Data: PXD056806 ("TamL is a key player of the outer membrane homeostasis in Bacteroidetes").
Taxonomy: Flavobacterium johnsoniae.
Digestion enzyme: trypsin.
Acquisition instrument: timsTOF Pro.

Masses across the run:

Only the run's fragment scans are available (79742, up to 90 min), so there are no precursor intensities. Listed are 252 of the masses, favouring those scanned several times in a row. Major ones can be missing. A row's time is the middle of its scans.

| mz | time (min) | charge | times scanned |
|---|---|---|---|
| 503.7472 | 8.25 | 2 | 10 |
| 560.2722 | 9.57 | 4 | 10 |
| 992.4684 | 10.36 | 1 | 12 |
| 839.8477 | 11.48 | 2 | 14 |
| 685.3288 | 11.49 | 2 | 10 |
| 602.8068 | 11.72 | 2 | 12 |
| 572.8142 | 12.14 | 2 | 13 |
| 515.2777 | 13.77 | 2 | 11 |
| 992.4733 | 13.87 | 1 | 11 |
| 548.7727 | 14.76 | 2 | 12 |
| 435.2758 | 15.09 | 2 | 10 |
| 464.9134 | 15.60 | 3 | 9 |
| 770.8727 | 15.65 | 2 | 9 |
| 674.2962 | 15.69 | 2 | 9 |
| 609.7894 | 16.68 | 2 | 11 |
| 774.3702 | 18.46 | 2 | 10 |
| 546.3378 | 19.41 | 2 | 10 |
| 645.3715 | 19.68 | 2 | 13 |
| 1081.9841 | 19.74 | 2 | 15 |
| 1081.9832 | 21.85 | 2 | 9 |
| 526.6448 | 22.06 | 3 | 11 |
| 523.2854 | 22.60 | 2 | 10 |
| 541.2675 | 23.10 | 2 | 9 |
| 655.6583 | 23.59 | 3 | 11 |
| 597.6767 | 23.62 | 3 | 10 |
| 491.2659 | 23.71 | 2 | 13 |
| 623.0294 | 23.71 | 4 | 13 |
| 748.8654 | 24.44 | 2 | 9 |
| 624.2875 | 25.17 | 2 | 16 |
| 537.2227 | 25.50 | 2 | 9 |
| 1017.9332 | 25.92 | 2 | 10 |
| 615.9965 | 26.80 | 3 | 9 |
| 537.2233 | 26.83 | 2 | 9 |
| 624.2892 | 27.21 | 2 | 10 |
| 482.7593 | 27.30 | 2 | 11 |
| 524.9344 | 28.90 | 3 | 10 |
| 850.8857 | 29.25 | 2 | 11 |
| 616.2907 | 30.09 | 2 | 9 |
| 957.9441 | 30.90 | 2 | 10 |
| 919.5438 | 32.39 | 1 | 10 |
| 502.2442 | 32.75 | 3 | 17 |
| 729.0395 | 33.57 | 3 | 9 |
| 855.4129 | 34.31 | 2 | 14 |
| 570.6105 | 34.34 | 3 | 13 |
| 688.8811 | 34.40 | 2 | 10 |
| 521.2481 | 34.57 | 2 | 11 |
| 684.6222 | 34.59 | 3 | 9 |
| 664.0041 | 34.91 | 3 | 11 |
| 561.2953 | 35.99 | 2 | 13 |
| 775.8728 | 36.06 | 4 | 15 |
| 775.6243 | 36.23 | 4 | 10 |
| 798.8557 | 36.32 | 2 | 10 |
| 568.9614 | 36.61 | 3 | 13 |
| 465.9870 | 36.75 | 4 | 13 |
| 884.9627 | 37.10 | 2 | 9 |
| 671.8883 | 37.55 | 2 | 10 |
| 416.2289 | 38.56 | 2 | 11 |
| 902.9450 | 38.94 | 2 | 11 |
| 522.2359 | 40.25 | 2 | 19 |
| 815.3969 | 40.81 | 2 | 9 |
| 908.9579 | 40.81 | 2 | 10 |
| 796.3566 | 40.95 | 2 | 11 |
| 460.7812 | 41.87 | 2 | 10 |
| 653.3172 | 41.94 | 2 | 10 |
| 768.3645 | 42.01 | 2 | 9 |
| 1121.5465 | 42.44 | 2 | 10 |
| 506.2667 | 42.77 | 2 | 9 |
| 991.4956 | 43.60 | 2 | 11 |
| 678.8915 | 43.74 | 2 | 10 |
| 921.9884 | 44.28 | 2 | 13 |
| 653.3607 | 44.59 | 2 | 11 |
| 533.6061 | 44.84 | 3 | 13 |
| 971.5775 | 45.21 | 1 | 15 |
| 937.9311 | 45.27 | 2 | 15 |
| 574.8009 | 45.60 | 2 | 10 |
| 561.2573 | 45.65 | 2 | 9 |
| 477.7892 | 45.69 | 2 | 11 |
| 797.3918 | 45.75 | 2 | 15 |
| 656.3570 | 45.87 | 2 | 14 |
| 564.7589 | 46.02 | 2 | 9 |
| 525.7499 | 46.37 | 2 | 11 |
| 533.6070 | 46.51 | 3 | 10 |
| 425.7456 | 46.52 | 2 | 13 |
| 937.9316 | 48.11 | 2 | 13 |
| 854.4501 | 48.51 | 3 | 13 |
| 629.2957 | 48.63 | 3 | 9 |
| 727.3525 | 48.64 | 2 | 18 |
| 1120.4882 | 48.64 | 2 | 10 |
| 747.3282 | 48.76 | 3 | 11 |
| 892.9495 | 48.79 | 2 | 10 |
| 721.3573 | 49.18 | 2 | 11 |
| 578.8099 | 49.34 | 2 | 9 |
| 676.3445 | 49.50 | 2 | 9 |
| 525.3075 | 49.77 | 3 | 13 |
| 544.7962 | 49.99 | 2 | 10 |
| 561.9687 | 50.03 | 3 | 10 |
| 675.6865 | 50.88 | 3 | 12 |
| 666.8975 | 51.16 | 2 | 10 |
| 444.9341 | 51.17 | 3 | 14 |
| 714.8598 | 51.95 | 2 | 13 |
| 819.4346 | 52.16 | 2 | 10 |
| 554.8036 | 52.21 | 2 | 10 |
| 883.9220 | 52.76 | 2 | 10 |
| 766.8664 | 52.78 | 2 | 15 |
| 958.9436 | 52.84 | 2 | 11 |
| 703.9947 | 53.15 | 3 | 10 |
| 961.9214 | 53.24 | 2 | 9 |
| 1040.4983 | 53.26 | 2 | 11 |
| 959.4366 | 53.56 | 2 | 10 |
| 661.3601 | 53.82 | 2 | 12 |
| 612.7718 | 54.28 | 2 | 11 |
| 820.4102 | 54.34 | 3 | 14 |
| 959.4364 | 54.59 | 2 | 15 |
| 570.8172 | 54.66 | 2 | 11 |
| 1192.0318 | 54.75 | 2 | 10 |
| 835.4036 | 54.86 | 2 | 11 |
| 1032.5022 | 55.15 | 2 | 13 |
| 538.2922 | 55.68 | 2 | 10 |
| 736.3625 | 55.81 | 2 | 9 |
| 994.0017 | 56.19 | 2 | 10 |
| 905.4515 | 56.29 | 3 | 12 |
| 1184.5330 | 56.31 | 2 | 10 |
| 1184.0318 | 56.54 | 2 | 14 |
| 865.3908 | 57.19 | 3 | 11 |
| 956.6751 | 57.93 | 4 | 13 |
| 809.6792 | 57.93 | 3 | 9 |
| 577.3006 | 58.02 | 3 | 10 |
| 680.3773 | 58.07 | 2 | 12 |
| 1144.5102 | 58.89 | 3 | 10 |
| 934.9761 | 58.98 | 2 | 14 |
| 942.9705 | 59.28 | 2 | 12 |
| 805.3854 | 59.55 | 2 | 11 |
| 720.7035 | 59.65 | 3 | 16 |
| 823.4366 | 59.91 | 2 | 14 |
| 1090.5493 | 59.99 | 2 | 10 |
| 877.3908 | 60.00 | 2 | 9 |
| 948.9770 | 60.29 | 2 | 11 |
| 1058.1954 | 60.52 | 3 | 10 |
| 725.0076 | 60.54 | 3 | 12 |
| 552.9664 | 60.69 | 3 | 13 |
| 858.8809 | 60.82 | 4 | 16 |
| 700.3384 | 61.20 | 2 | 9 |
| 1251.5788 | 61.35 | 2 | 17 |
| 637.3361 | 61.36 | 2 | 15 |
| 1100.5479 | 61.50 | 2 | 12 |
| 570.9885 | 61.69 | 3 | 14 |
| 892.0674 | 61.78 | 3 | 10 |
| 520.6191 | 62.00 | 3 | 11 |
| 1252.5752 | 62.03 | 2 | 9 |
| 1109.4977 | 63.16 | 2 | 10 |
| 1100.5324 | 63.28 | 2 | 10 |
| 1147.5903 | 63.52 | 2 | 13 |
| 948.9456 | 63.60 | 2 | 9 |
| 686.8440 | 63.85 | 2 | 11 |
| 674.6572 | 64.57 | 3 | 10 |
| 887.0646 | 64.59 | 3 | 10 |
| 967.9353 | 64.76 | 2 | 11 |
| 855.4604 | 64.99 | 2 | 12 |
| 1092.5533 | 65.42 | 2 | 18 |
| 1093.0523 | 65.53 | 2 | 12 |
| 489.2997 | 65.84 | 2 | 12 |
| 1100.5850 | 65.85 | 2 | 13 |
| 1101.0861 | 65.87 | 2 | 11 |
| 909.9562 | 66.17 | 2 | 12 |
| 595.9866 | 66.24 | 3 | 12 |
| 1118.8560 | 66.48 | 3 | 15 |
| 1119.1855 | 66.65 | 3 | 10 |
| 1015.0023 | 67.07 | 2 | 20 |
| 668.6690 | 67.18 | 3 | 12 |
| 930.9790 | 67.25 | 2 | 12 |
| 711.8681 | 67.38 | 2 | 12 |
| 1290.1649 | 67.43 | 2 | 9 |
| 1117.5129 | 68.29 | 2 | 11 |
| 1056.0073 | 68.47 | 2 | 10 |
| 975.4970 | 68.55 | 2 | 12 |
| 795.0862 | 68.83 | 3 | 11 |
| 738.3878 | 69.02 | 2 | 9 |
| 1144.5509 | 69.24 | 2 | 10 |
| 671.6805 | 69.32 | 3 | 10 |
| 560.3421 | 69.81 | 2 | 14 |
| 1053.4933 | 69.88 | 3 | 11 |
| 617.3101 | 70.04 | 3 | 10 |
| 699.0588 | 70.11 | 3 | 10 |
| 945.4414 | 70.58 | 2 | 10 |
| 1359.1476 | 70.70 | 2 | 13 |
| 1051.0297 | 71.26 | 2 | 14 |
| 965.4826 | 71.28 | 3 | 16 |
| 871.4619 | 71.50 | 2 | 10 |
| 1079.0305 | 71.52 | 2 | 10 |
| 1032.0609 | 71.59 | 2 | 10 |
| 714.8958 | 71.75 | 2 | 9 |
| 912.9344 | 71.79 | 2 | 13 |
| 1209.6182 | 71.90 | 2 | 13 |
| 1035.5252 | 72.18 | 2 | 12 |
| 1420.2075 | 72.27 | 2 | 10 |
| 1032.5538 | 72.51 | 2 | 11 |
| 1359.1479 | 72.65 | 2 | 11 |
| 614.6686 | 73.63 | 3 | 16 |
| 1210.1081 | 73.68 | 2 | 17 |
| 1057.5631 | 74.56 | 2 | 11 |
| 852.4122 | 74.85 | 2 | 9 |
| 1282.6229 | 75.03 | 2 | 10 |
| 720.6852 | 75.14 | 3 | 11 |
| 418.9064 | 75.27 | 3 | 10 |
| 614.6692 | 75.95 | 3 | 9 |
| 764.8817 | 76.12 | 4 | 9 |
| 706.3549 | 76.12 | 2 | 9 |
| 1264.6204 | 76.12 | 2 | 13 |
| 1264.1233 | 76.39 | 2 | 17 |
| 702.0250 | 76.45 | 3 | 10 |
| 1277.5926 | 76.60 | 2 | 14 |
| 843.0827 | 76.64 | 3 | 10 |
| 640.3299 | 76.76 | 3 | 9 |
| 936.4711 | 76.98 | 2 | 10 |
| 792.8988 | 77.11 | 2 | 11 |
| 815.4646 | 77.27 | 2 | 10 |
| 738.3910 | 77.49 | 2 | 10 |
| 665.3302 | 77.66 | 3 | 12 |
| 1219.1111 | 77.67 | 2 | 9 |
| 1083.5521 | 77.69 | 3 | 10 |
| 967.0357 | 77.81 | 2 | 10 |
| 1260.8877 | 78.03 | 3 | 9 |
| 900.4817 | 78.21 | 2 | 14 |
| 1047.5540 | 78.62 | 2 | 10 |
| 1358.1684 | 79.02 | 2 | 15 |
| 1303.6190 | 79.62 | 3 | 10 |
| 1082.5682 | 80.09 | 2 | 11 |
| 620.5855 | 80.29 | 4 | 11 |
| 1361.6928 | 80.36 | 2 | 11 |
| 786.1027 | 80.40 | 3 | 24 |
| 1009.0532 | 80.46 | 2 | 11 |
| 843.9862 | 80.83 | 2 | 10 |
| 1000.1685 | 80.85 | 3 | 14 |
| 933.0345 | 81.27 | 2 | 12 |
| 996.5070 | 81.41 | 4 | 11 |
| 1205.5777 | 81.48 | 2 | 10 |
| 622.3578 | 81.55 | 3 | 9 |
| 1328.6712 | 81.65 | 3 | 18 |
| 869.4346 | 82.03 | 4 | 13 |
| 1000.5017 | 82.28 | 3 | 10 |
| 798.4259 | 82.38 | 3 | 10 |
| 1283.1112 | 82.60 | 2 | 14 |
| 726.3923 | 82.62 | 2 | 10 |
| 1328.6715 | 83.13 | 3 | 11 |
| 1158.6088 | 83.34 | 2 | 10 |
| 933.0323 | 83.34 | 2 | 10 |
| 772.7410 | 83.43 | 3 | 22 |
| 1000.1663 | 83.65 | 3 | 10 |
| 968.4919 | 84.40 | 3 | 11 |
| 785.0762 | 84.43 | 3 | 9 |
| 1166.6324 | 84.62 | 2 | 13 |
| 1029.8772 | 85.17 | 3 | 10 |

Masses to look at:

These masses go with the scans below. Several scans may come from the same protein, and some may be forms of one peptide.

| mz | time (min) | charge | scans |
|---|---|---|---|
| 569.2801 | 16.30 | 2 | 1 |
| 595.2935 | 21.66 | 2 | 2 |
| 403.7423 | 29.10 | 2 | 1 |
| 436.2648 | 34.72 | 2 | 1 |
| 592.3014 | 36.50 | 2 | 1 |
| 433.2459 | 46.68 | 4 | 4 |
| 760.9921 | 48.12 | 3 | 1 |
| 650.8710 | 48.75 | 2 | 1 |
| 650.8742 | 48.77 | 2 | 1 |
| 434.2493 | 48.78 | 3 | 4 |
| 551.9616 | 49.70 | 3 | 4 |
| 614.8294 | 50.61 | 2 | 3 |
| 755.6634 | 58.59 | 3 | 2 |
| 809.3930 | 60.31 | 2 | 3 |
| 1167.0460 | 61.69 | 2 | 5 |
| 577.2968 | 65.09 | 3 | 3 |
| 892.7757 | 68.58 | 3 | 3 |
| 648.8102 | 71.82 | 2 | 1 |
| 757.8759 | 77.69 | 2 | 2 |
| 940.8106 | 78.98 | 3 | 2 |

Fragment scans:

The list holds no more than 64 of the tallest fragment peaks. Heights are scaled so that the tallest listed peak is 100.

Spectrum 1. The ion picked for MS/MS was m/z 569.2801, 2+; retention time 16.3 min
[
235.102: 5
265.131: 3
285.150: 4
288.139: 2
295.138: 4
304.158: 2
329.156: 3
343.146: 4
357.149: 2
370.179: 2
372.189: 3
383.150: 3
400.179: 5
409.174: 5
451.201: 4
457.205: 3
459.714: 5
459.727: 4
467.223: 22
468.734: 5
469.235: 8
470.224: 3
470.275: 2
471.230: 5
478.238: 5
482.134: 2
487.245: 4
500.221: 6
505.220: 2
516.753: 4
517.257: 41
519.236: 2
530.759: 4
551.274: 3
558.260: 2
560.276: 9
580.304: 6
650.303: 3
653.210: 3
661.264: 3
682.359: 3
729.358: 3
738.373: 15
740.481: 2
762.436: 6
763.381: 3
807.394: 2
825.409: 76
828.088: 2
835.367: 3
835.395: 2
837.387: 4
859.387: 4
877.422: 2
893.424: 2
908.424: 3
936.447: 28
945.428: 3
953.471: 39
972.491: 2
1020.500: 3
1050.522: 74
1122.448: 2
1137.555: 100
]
Leading candidate: SPQSGTLYER
Conf.: 99%
From: Transcriptional regulator, AraC family (Fjoh_3096, A5FFA5)
Matched peaks: 285.150 (a3), 295.138 (b3-H2O), 304.158 (y2), 372.189 (a4), 383.150 (b4-NH3), 400.179 (b4), 457.205 (b5), 467.223 (y3), 516.753 (y9-H2O²⁺), 517.257 (y9-NH3²⁺), 558.260 (b6), 560.276 (precursor-H2O²⁺), 580.304 (y4), 738.373 (y6), 807.394 (y7-H2O), 825.409 (y7), 936.447 (y8-NH3), 945.428 (b9-H2O), 953.471 (y8), 1050.522 (y9), 1137.555 (precursor)

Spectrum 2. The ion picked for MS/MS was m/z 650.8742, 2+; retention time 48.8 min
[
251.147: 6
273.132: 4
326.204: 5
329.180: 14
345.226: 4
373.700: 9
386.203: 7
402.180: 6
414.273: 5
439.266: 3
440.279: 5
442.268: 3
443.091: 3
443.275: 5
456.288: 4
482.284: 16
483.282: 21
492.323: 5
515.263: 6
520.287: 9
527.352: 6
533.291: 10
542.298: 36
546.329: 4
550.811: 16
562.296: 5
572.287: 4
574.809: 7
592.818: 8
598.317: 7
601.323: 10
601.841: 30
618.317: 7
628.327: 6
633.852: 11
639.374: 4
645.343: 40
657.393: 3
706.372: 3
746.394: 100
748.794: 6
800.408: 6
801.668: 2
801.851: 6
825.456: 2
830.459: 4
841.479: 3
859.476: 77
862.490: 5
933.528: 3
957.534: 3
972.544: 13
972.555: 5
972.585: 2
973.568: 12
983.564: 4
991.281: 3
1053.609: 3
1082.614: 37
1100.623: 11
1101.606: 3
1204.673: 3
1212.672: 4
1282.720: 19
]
Leading candidate: VTQIITYHLGR
Conf.: 99%
From: Urease accessory protein UreH-like transmembrane domain-containing protein (SAMN05444388_105286, A0A1M5PB55)
Matched peaks: 329.180 (b3), 345.226 (y3), 373.700 (y6²⁺), 414.273 (a4), 442.268 (b4), 482.284 (y4), 515.263 (ITYH internal), 542.298 (y9-NH3²⁺), 550.811 (y9²⁺), 592.818 (y10-NH3²⁺), 628.327 (y5-NH3), 639.374 (b6-NH3), 645.343 (y5), 746.394 (y6), 841.479 (y7-H2O), 859.476 (y7), 972.555 (y8), 1082.614 (y9-H2O), 1100.623 (y9)

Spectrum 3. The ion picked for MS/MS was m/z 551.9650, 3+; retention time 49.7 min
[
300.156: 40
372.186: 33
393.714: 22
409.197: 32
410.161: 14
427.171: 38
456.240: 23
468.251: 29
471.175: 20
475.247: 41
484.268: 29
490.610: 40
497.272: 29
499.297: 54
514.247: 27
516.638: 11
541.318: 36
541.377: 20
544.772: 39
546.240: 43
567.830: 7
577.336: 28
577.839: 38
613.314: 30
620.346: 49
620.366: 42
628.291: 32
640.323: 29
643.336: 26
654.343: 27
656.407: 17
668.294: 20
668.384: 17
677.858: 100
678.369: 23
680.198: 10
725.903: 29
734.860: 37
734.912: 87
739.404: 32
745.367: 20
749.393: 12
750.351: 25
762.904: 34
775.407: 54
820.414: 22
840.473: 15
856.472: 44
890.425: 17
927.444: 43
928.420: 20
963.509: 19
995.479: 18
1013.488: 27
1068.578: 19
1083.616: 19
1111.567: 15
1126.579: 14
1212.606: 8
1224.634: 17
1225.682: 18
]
Leading candidate: DALDSAPKEADVVVPK
Conf.: 90%
From: Delta-aminolevulinic acid dehydratase (SAMN05444388_108133, A0A1M5RFL4)
Matched peaks: 300.156 (b3), 484.268 (y9-NH3²⁺), 541.318 (y10²⁺), 541.377 (y5), 567.830 (y11-H2O²⁺), 620.346 (y12²⁺), 656.407 (y6), 677.858 (y13²⁺), 725.903 (y14-NH3²⁺), 745.367 (b15-H2O²⁺), 856.472 (y8), 927.444 (b9)

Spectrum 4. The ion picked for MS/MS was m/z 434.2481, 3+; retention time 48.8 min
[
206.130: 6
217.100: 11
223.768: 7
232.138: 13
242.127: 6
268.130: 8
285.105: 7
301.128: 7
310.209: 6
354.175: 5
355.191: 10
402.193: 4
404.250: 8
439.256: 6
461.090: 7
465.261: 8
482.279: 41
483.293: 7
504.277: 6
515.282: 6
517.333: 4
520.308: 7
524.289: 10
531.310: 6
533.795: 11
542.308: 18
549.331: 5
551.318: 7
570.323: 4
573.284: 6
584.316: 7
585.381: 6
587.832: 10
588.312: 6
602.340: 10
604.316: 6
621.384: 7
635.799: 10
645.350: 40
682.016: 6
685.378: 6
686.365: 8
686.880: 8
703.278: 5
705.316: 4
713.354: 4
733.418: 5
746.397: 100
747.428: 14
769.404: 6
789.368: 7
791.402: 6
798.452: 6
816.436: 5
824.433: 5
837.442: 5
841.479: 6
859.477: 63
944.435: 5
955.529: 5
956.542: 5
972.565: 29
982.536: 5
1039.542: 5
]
The same neutral mass as scan 2, at another charge and at about the same time. The peaks in common include that scan's y4, y5, y6, y7 and y8.
Leading candidate: VTQIITYHLGR
Conf.: 99%
From: Urease accessory protein UreH-like transmembrane domain-containing protein (SAMN05444388_105286, A0A1M5PB55)
Matched peaks: 232.138 (y2), 301.128 (YH internal), 465.261 (y4-NH3), 482.279 (y4), 542.308 (y9-NH3²⁺), 645.350 (y5), 746.397 (y6), 841.479 (y7-H2O), 859.477 (y7), 955.529 (y8-NH3), 972.565 (y8)

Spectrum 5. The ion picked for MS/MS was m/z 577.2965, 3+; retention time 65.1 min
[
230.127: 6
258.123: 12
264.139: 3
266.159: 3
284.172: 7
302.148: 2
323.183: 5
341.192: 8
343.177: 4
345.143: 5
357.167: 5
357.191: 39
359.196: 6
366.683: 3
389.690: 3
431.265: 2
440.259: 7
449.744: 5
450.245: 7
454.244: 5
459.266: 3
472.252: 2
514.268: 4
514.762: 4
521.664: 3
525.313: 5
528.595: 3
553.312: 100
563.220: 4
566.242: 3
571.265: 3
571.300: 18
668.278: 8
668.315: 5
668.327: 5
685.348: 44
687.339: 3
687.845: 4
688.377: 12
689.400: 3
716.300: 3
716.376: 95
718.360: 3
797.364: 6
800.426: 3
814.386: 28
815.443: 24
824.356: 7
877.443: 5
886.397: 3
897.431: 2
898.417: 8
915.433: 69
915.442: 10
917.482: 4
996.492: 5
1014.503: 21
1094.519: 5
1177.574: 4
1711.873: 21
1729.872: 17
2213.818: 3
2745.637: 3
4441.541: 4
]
Leading candidate: LLEEKGLDNEEVWR
Conf.: 30%
From: Ribonucleoside-diphosphate reductase, alpha chain (Fjoh_4065, A5FCJ4), if the peptide is right
Matched peaks: 449.744 (b8²⁺), 571.300 (b10²⁺), 685.348 (b12²⁺), 687.845 (y11²⁺), 718.360 (y5), 814.386 (y6-H2O)

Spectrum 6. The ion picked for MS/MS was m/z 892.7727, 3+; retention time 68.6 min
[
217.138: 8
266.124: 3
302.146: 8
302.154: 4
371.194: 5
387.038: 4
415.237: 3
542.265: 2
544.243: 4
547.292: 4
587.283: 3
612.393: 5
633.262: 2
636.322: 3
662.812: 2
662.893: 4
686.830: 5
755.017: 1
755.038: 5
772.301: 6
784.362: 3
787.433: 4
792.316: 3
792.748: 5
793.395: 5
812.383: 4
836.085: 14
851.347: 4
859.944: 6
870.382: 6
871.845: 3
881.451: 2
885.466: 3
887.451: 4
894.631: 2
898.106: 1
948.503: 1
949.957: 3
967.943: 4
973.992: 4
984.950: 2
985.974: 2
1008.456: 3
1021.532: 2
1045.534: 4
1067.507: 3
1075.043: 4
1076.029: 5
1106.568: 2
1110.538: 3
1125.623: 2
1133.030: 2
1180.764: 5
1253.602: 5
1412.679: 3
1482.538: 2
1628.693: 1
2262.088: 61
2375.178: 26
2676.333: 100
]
Leading candidate: GIMLN(deam)GGSVQHMSQLTQQEKDVFK
Conf.: 65%
From: Ribonucleoside-diphosphate reductase, alpha chain (Fjoh_4065, A5FCJ4), if the peptide is right
Matched peaks: 302.154 (b3), 415.237 (b4), 587.283 (b6), 812.383 (b9-H2O), 859.944 (y14²⁺), 1021.532 (y8), 1045.534 (y18²⁺), 1076.029 (b20-H2O²⁺), 1253.602 (y22²⁺), 2262.088 (y20), 2375.178 (y21), 2676.333 (precursor)

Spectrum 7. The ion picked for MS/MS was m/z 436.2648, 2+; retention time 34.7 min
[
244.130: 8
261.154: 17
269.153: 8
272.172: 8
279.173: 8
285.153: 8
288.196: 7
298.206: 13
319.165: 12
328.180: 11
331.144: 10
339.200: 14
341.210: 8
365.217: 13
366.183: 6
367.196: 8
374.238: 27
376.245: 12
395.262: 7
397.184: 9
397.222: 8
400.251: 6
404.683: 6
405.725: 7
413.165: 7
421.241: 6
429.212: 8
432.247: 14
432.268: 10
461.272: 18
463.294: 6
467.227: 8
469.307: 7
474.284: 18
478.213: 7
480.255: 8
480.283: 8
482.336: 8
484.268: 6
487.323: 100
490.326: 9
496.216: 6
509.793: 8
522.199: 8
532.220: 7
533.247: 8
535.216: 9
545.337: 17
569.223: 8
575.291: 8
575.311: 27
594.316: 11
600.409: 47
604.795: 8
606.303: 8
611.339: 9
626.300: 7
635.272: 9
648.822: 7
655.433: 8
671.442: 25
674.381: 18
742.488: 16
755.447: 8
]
Leading candidate: EAAILLNK
Conf.: 99%
From: Delta-aminolevulinic acid dehydratase (SAMN05444388_108133, A0A1M5RFL4)
Matched peaks: 244.130 (a3), 261.154 (y2), 367.196 (b4-H2O), 374.238 (y3), 480.283 (b5-H2O), 487.323 (y4), 600.409 (y5), 671.442 (y6), 742.488 (y7)

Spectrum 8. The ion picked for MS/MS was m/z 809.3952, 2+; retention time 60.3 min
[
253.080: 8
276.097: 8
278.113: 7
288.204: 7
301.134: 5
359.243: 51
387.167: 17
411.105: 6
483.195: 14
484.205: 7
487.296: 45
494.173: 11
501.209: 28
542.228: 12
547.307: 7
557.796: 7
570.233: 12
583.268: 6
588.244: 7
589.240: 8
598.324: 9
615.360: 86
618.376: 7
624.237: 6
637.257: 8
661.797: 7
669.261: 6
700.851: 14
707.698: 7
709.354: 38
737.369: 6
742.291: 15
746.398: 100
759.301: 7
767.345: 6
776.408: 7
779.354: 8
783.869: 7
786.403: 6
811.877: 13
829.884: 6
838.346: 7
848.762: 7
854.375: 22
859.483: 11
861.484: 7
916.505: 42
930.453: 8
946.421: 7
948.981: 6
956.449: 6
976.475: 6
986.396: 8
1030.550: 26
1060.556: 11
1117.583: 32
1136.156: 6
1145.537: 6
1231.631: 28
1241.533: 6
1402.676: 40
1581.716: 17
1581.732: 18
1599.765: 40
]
Leading candidate: EAWNSNGLMQQAIR
Conf.: 99%
From: Delta-aminolevulinic acid dehydratase (SAMN05444388_108133, A0A1M5RFL4)
Matched peaks: 288.204 (y2), 359.243 (y3), 387.167 (b3), 483.195 (b4-H2O), 487.296 (y4), 501.209 (b4), 570.233 (b5-H2O), 588.244 (b5), 615.360 (y5), 700.851 (y12-NH3²⁺), 709.354 (y12²⁺), 746.398 (y6), 759.301 (b7), 854.375 (b8-H2O), 859.483 (y7), 916.505 (y8), 986.396 (b9-NH3), 1030.550 (y9), 1117.583 (y10), 1231.631 (y11), 1241.533 (b11-H2O)

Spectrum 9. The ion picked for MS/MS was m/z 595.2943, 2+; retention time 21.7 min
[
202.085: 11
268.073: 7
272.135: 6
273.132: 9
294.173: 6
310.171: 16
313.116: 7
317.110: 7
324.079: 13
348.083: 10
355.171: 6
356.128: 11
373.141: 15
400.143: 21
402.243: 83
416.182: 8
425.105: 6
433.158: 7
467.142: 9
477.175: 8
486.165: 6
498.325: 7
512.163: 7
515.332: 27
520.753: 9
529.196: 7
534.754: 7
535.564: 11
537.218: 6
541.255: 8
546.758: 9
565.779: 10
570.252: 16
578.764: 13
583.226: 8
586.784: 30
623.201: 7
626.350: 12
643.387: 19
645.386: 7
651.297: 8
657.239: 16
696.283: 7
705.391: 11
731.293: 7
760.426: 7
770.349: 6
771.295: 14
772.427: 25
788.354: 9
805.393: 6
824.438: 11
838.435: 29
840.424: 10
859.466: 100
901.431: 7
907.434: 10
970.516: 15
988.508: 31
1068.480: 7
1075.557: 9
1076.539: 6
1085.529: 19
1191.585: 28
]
Leading candidate: NSESEQILNR
Conf.: 99%
From: Ribonucleoside-diphosphate reductase, alpha chain (Fjoh_4065, A5FCJ4)
Matched peaks: 202.085 (b2), 272.135 (y2-NH3), 313.116 (b3-H2O), 400.143 (b4-H2O), 402.243 (y3), 433.158 (SESE internal), 515.332 (y4), 529.196 (b5-H2O), 586.784 (precursor-NH3²⁺), 626.350 (y5-NH3), 643.387 (y5), 657.239 (b6-H2O), 772.427 (y6), 788.354 (b7), 859.466 (y7), 901.431 (b8), 988.508 (y8), 1075.557 (y9)

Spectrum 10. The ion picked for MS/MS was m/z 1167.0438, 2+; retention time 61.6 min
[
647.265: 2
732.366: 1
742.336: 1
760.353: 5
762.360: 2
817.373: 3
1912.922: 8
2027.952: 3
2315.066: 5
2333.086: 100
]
Leading candidate: no reliable match

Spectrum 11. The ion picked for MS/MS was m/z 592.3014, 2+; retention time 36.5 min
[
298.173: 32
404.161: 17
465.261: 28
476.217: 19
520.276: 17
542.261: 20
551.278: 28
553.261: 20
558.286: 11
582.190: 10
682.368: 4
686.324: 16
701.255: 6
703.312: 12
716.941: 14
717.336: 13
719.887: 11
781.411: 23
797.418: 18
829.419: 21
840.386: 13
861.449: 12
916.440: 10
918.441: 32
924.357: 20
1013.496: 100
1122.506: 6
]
Leading candidate: VAPSIYNYEK
Conf.: 90%
From: BatE-like protein (Fjoh_0723, A5FM15)
Matched peaks: 553.261 (y4), 829.419 (y6), 916.440 (y7), 1013.496 (y8)

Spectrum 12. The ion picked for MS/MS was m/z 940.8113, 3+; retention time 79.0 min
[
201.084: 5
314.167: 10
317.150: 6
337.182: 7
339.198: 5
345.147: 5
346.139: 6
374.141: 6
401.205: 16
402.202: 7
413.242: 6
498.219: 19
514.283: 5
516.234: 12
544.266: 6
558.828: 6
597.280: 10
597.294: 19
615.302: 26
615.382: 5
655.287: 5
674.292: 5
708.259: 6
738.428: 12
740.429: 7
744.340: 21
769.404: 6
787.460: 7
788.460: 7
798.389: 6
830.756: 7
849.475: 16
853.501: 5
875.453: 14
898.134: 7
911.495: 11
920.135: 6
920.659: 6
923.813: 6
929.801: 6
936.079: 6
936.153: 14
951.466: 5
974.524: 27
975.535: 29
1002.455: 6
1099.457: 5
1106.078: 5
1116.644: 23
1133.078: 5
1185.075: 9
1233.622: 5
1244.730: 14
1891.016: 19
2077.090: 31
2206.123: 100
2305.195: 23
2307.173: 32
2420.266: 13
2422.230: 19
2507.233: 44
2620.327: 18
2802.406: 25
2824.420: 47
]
Leading candidate: EALSDVEEGADMVMVKPGIAYLDIVR
Conf.: 99%
From: Delta-aminolevulinic acid dehydratase (SAMN05444388_108133, A0A1M5RFL4)
Matched peaks: 201.084 (b2), 314.167 (b3), 401.205 (b4), 498.219 (b5-H2O), 516.234 (b5), 558.828 (y10²⁺), 597.294 (b6-H2O), 615.302 (b6), 615.382 (y5), 744.340 (b7), 787.460 (y14²⁺), 849.475 (y7), 974.524 (y18²⁺), 1116.644 (y10), 1244.730 (y11), 1891.016 (y17), 2077.090 (y19), 2206.123 (y20), 2305.195 (y21), 2420.266 (y22), 2507.233 (y23), 2620.327 (y24)

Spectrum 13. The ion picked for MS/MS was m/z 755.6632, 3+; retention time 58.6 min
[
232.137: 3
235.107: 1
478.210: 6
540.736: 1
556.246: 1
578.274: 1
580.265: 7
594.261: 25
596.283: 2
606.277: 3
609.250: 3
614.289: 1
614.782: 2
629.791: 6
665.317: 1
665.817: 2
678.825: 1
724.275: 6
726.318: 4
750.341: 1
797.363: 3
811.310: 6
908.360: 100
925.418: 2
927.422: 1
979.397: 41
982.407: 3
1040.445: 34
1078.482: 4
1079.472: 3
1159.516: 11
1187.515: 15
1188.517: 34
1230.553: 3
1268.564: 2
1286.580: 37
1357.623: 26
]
Leading candidate: MAVSHAEAGADFVAPSDMMDGR
Conf.: 99%
From: Delta-aminolevulinic acid dehydratase (SAMN05444388_108133, A0A1M5RFL4)
Matched peaks: 232.137 (y2), 478.210 (y4), 594.261 (b12²⁺), 609.250 (y5), 724.275 (y6), 726.318 (b7), 797.363 (b8), 811.310 (y7), 908.360 (y8), 925.418 (b10), 979.397 (y9), 982.407 (y19²⁺), 1040.445 (b11), 1159.516 (a12), 1187.515 (b12), 1268.564 (b13-H2O), 1286.580 (b13), 1357.623 (b14)

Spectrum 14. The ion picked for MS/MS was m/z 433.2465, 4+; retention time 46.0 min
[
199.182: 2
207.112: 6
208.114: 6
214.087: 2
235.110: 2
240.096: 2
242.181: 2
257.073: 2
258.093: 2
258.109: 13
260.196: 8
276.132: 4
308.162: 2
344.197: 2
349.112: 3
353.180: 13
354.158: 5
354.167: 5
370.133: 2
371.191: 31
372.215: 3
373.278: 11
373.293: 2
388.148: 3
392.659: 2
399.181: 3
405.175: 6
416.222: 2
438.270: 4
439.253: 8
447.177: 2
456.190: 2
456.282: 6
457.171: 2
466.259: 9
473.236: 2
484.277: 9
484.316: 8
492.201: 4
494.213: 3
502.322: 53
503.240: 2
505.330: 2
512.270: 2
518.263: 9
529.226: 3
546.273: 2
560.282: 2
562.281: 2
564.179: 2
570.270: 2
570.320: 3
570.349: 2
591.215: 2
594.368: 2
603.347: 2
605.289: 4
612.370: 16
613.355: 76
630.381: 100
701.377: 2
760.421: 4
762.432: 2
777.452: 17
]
Leading candidate: unidentified

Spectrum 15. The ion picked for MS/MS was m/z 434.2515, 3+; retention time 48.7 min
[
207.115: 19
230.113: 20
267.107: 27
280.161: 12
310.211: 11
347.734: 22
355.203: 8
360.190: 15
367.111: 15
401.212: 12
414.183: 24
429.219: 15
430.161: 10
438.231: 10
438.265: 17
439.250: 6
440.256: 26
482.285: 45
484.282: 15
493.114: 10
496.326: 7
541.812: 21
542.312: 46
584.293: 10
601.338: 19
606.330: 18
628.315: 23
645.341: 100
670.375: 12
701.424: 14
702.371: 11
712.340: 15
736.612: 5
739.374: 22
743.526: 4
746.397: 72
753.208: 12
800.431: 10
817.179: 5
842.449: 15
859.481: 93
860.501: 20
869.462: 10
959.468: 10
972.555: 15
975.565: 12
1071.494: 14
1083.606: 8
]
Same neutral mass as scan 2, at another charge and at about the same time. Shared peaks include that scan's y4, y5, y6, y7 and y8.
Leading candidate: VTQIITYHLGR
Conf.: 99%
From: Urease accessory protein UreH-like transmembrane domain-containing protein (SAMN05444388_105286, A0A1M5PB55)
Matched peaks: 230.113 (TQ internal), 482.285 (y4), 541.812 (y9-H2O²⁺), 601.338 (y10²⁺), 628.315 (y5-NH3), 645.341 (y5), 746.397 (y6), 842.449 (y7-NH3), 859.481 (y7), 972.555 (y8), 1083.606 (y9-NH3)

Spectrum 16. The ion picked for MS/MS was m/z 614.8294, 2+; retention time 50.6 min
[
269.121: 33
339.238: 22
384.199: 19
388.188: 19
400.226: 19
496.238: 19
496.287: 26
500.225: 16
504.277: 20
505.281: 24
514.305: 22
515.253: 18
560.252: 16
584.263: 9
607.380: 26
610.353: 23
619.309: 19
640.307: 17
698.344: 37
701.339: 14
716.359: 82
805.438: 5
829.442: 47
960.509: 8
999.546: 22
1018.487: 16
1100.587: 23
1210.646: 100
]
Leading candidate: AGASIISTYFAK
Conf.: 90%
From: a variant or close relative of Delta-aminolevulinic acid dehydratase (SAMN05444388_108133, A0A1M5RFL4)
Matched peaks: 269.121 (b4-H2O), 400.226 (b5), 698.344 (y6-H2O), 716.359 (y6), 829.442 (y7), 1100.587 (y10)

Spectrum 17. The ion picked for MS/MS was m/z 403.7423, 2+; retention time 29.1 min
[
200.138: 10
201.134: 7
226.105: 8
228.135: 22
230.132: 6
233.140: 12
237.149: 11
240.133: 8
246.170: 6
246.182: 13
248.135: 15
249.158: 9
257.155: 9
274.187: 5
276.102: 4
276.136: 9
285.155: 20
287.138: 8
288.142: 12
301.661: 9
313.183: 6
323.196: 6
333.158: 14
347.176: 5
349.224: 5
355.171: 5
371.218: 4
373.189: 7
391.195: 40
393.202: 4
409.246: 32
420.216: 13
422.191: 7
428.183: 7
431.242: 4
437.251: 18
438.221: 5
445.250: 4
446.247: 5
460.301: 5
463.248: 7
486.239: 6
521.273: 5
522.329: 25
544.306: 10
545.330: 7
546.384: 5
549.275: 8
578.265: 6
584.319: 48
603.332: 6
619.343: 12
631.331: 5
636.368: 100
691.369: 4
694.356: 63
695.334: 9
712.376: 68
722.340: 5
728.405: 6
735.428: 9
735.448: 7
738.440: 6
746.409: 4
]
Leading candidate: AVNIYVK
Conf.: 99%
From: Delta-aminolevulinic acid dehydratase (SAMN05444388_108133, A0A1M5RFL4)
Matched peaks: 246.182 (y2), 285.155 (b3), 391.195 (NIY internal), 409.246 (y3), 522.329 (y4), 619.343 (y5-NH3), 636.368 (y5), 735.448 (y6)

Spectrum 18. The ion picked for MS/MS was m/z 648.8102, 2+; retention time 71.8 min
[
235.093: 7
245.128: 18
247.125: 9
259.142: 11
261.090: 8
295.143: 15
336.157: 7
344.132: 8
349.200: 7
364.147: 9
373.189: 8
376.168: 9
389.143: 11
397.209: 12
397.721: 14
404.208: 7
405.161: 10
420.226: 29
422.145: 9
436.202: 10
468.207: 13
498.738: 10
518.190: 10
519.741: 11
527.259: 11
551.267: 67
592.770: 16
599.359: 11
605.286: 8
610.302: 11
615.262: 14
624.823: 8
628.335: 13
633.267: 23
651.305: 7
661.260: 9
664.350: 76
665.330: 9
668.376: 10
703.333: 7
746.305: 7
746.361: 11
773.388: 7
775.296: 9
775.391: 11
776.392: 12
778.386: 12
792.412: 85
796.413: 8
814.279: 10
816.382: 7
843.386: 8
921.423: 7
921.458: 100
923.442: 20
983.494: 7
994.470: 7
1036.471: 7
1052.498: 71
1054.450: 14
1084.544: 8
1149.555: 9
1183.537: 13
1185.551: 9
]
Leading candidate: IMMEQLMC(cam)IK
Conf.: 99%
From: Delta-aminolevulinic acid dehydratase (SAMN05444388_108133, A0A1M5RFL4)
Matched peaks: 245.128 (b2), 261.090 (ME internal), 373.189 (QLM internal), 376.168 (b3), 405.161 (LMC(cam) internal), 420.226 (y3), 551.267 (y4), 615.262 (b5-H2O), 633.267 (b5), 664.350 (y5), 746.361 (b6), 775.391 (y6-NH3), 792.412 (y6), 921.458 (y7), 1052.498 (y8), 1183.537 (y9)

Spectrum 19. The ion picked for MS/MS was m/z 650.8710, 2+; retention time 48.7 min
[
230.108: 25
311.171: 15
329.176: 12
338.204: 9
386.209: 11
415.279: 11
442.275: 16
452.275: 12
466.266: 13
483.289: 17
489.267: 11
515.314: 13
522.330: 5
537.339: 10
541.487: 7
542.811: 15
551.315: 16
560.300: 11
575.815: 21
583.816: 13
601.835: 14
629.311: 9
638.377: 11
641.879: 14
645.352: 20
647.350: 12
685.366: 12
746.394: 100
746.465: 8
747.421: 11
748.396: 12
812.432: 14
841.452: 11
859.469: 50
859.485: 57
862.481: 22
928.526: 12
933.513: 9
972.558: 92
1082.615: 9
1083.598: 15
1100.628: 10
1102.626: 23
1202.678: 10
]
Same neutral mass as scan 4, in a different charge state and at about the same time. The peaks in common include scan 4's y5, y6, y7 and y8.
Leading candidate: VTQIITYHLGR
Conf.: 99%
From: Urease accessory protein UreH-like transmembrane domain-containing protein (SAMN05444388_105286, A0A1M5PB55)
Matched peaks: 311.171 (b3-H2O), 329.176 (b3), 537.339 (b5-H2O), 638.377 (b6-H2O), 641.879 (precursor-H2O²⁺), 645.352 (y5), 746.394 (y6), 841.452 (y7-H2O), 859.485 (y7), 972.558 (y8), 1082.615 (y9-H2O), 1083.598 (y9-NH3), 1100.628 (y9)

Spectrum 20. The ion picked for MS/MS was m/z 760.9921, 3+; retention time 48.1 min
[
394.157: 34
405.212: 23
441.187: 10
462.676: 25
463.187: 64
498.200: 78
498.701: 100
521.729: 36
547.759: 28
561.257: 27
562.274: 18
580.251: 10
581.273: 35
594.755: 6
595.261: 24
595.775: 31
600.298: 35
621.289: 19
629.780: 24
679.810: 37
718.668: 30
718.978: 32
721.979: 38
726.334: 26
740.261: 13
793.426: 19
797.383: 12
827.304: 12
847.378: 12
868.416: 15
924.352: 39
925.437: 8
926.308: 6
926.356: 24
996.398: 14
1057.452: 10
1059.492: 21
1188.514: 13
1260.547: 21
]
Relative to scan 13, this peptide measures about 15.99 Da heavier. Recurring here: scan 13's b7 and b10. Moved by the same mass: that scan's y6 to 740.261, y7 to 827.304, y8 to 924.352.
Leading candidate: MAVSHAEAGADFVAPSDMM(ox)DGR
Conf.: 50%
Other contenders: MAVSHAEAGADFVAPSDM(ox)MDGR, 40%
From: Delta-aminolevulinic acid dehydratase (SAMN05444388_108133, A0A1M5RFL4)
Matched peaks (best match): 462.676 (y8²⁺), 498.200 (y9²⁺), 726.334 (b7), 740.261 (y6), 827.304 (y7), 924.352 (y8), 925.437 (b10)

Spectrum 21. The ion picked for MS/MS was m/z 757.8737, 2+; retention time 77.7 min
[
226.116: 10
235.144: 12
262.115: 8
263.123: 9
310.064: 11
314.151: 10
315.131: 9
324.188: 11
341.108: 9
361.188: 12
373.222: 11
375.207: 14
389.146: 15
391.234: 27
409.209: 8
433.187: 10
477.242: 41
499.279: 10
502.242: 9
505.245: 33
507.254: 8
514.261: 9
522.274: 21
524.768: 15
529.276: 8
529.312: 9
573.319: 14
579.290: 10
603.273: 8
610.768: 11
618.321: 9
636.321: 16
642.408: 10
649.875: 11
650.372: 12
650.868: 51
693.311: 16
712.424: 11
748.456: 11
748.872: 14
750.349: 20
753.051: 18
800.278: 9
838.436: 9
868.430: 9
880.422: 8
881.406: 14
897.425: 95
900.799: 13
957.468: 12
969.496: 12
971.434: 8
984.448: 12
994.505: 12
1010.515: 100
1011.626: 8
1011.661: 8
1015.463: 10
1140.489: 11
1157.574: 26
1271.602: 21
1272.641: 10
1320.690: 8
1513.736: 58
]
Leading candidate: GSVNFIFNNMPFK
Conf.: 99%
From: Transcriptional regulator, AraC family (Fjoh_3096, A5FFA5)
Matched peaks: 226.116 (b3-H2O), 361.188 (VNF internal), 373.222 (y3-H2O), 391.234 (y3), 477.242 (a5), 505.245 (b5), 522.274 (y4), 579.290 (y9²⁺), 618.321 (b6), 636.321 (y5), 748.872 (precursor-H2O²⁺), 750.349 (y6), 897.425 (y7), 1010.515 (y8), 1157.574 (y9), 1271.602 (y10)

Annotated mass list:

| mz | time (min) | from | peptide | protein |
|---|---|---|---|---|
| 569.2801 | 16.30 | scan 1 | SPQSGTLYER | Transcriptional regulator, AraC family (A5FFA5) |
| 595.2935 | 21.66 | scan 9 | NSESEQILNR | Ribonucleoside-diphosphate reductase, alpha chain (A5FCJ4) |
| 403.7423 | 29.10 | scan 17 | AVNIYVK | Delta-aminolevulinic acid dehydratase (A0A1M5RFL4) |
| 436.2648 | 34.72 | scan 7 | EAAILLNK | Delta-aminolevulinic acid dehydratase (A0A1M5RFL4) |
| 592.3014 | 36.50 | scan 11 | VAPSIYNYEK | BatE-like protein (A5FM15) |
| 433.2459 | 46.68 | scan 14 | unknown | - |
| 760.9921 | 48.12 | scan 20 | MAVSHAEAGADFVAPSDMM(ox)DGR (site uncertain) | Delta-aminolevulinic acid dehydratase (A0A1M5RFL4) |
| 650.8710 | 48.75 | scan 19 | VTQIITYHLGR | Urease accessory protein UreH-like transmembrane domain-containing protein (A0A1M5PB55) |
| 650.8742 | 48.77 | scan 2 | VTQIITYHLGR | Urease accessory protein UreH-like transmembrane domain-containing protein (A0A1M5PB55) |
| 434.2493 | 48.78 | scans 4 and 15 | VTQIITYHLGR | Urease accessory protein UreH-like transmembrane domain-containing protein (A0A1M5PB55) |
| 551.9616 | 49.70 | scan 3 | DALDSAPKEADVVVPK | Delta-aminolevulinic acid dehydratase (A0A1M5RFL4) |
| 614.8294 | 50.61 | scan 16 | AGASIISTYFAK | a variant or close relative of Delta-aminolevulinic acid dehydratase (A0A1M5RFL4) |
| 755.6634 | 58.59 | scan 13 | MAVSHAEAGADFVAPSDMMDGR | Delta-aminolevulinic acid dehydratase (A0A1M5RFL4) |
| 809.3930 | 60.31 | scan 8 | EAWNSNGLMQQAIR | Delta-aminolevulinic acid dehydratase (A0A1M5RFL4) |
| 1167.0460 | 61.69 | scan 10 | unknown | - |
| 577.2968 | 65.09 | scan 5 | LLEEKGLDNEEVWR (only a guess) | Ribonucleoside-diphosphate reductase, alpha chain (A5FCJ4), if the peptide is right |
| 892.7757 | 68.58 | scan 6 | GIMLN(deam)GGSVQHMSQLTQQEKDVFK (uncertain) | Ribonucleoside-diphosphate reductase, alpha chain (A5FCJ4), if the peptide is right |
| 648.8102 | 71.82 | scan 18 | IMMEQLMC(cam)IK | Delta-aminolevulinic acid dehydratase (A0A1M5RFL4) |
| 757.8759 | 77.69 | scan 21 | GSVNFIFNNMPFK | Transcriptional regulator, AraC family (A5FFA5) |
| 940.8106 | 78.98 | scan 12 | EALSDVEEGADMVMVKPGIAYLDIVR | Delta-aminolevulinic acid dehydratase (A0A1M5RFL4) |

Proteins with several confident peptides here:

- Scans 1 and 21: 2 peptides of Transcriptional regulator, AraC family (Fjoh_3096, A5FFA5). These scans cover residues 37-49 and 166-175 of its 273 residues.
- Scans 3, 7, 8, 12, 13, 16, 17, 18 and 20: 8 peptides of Delta-aminolevulinic acid dehydratase (SAMN05444388_108133, A0A1M5RFL4) or of its close relatives.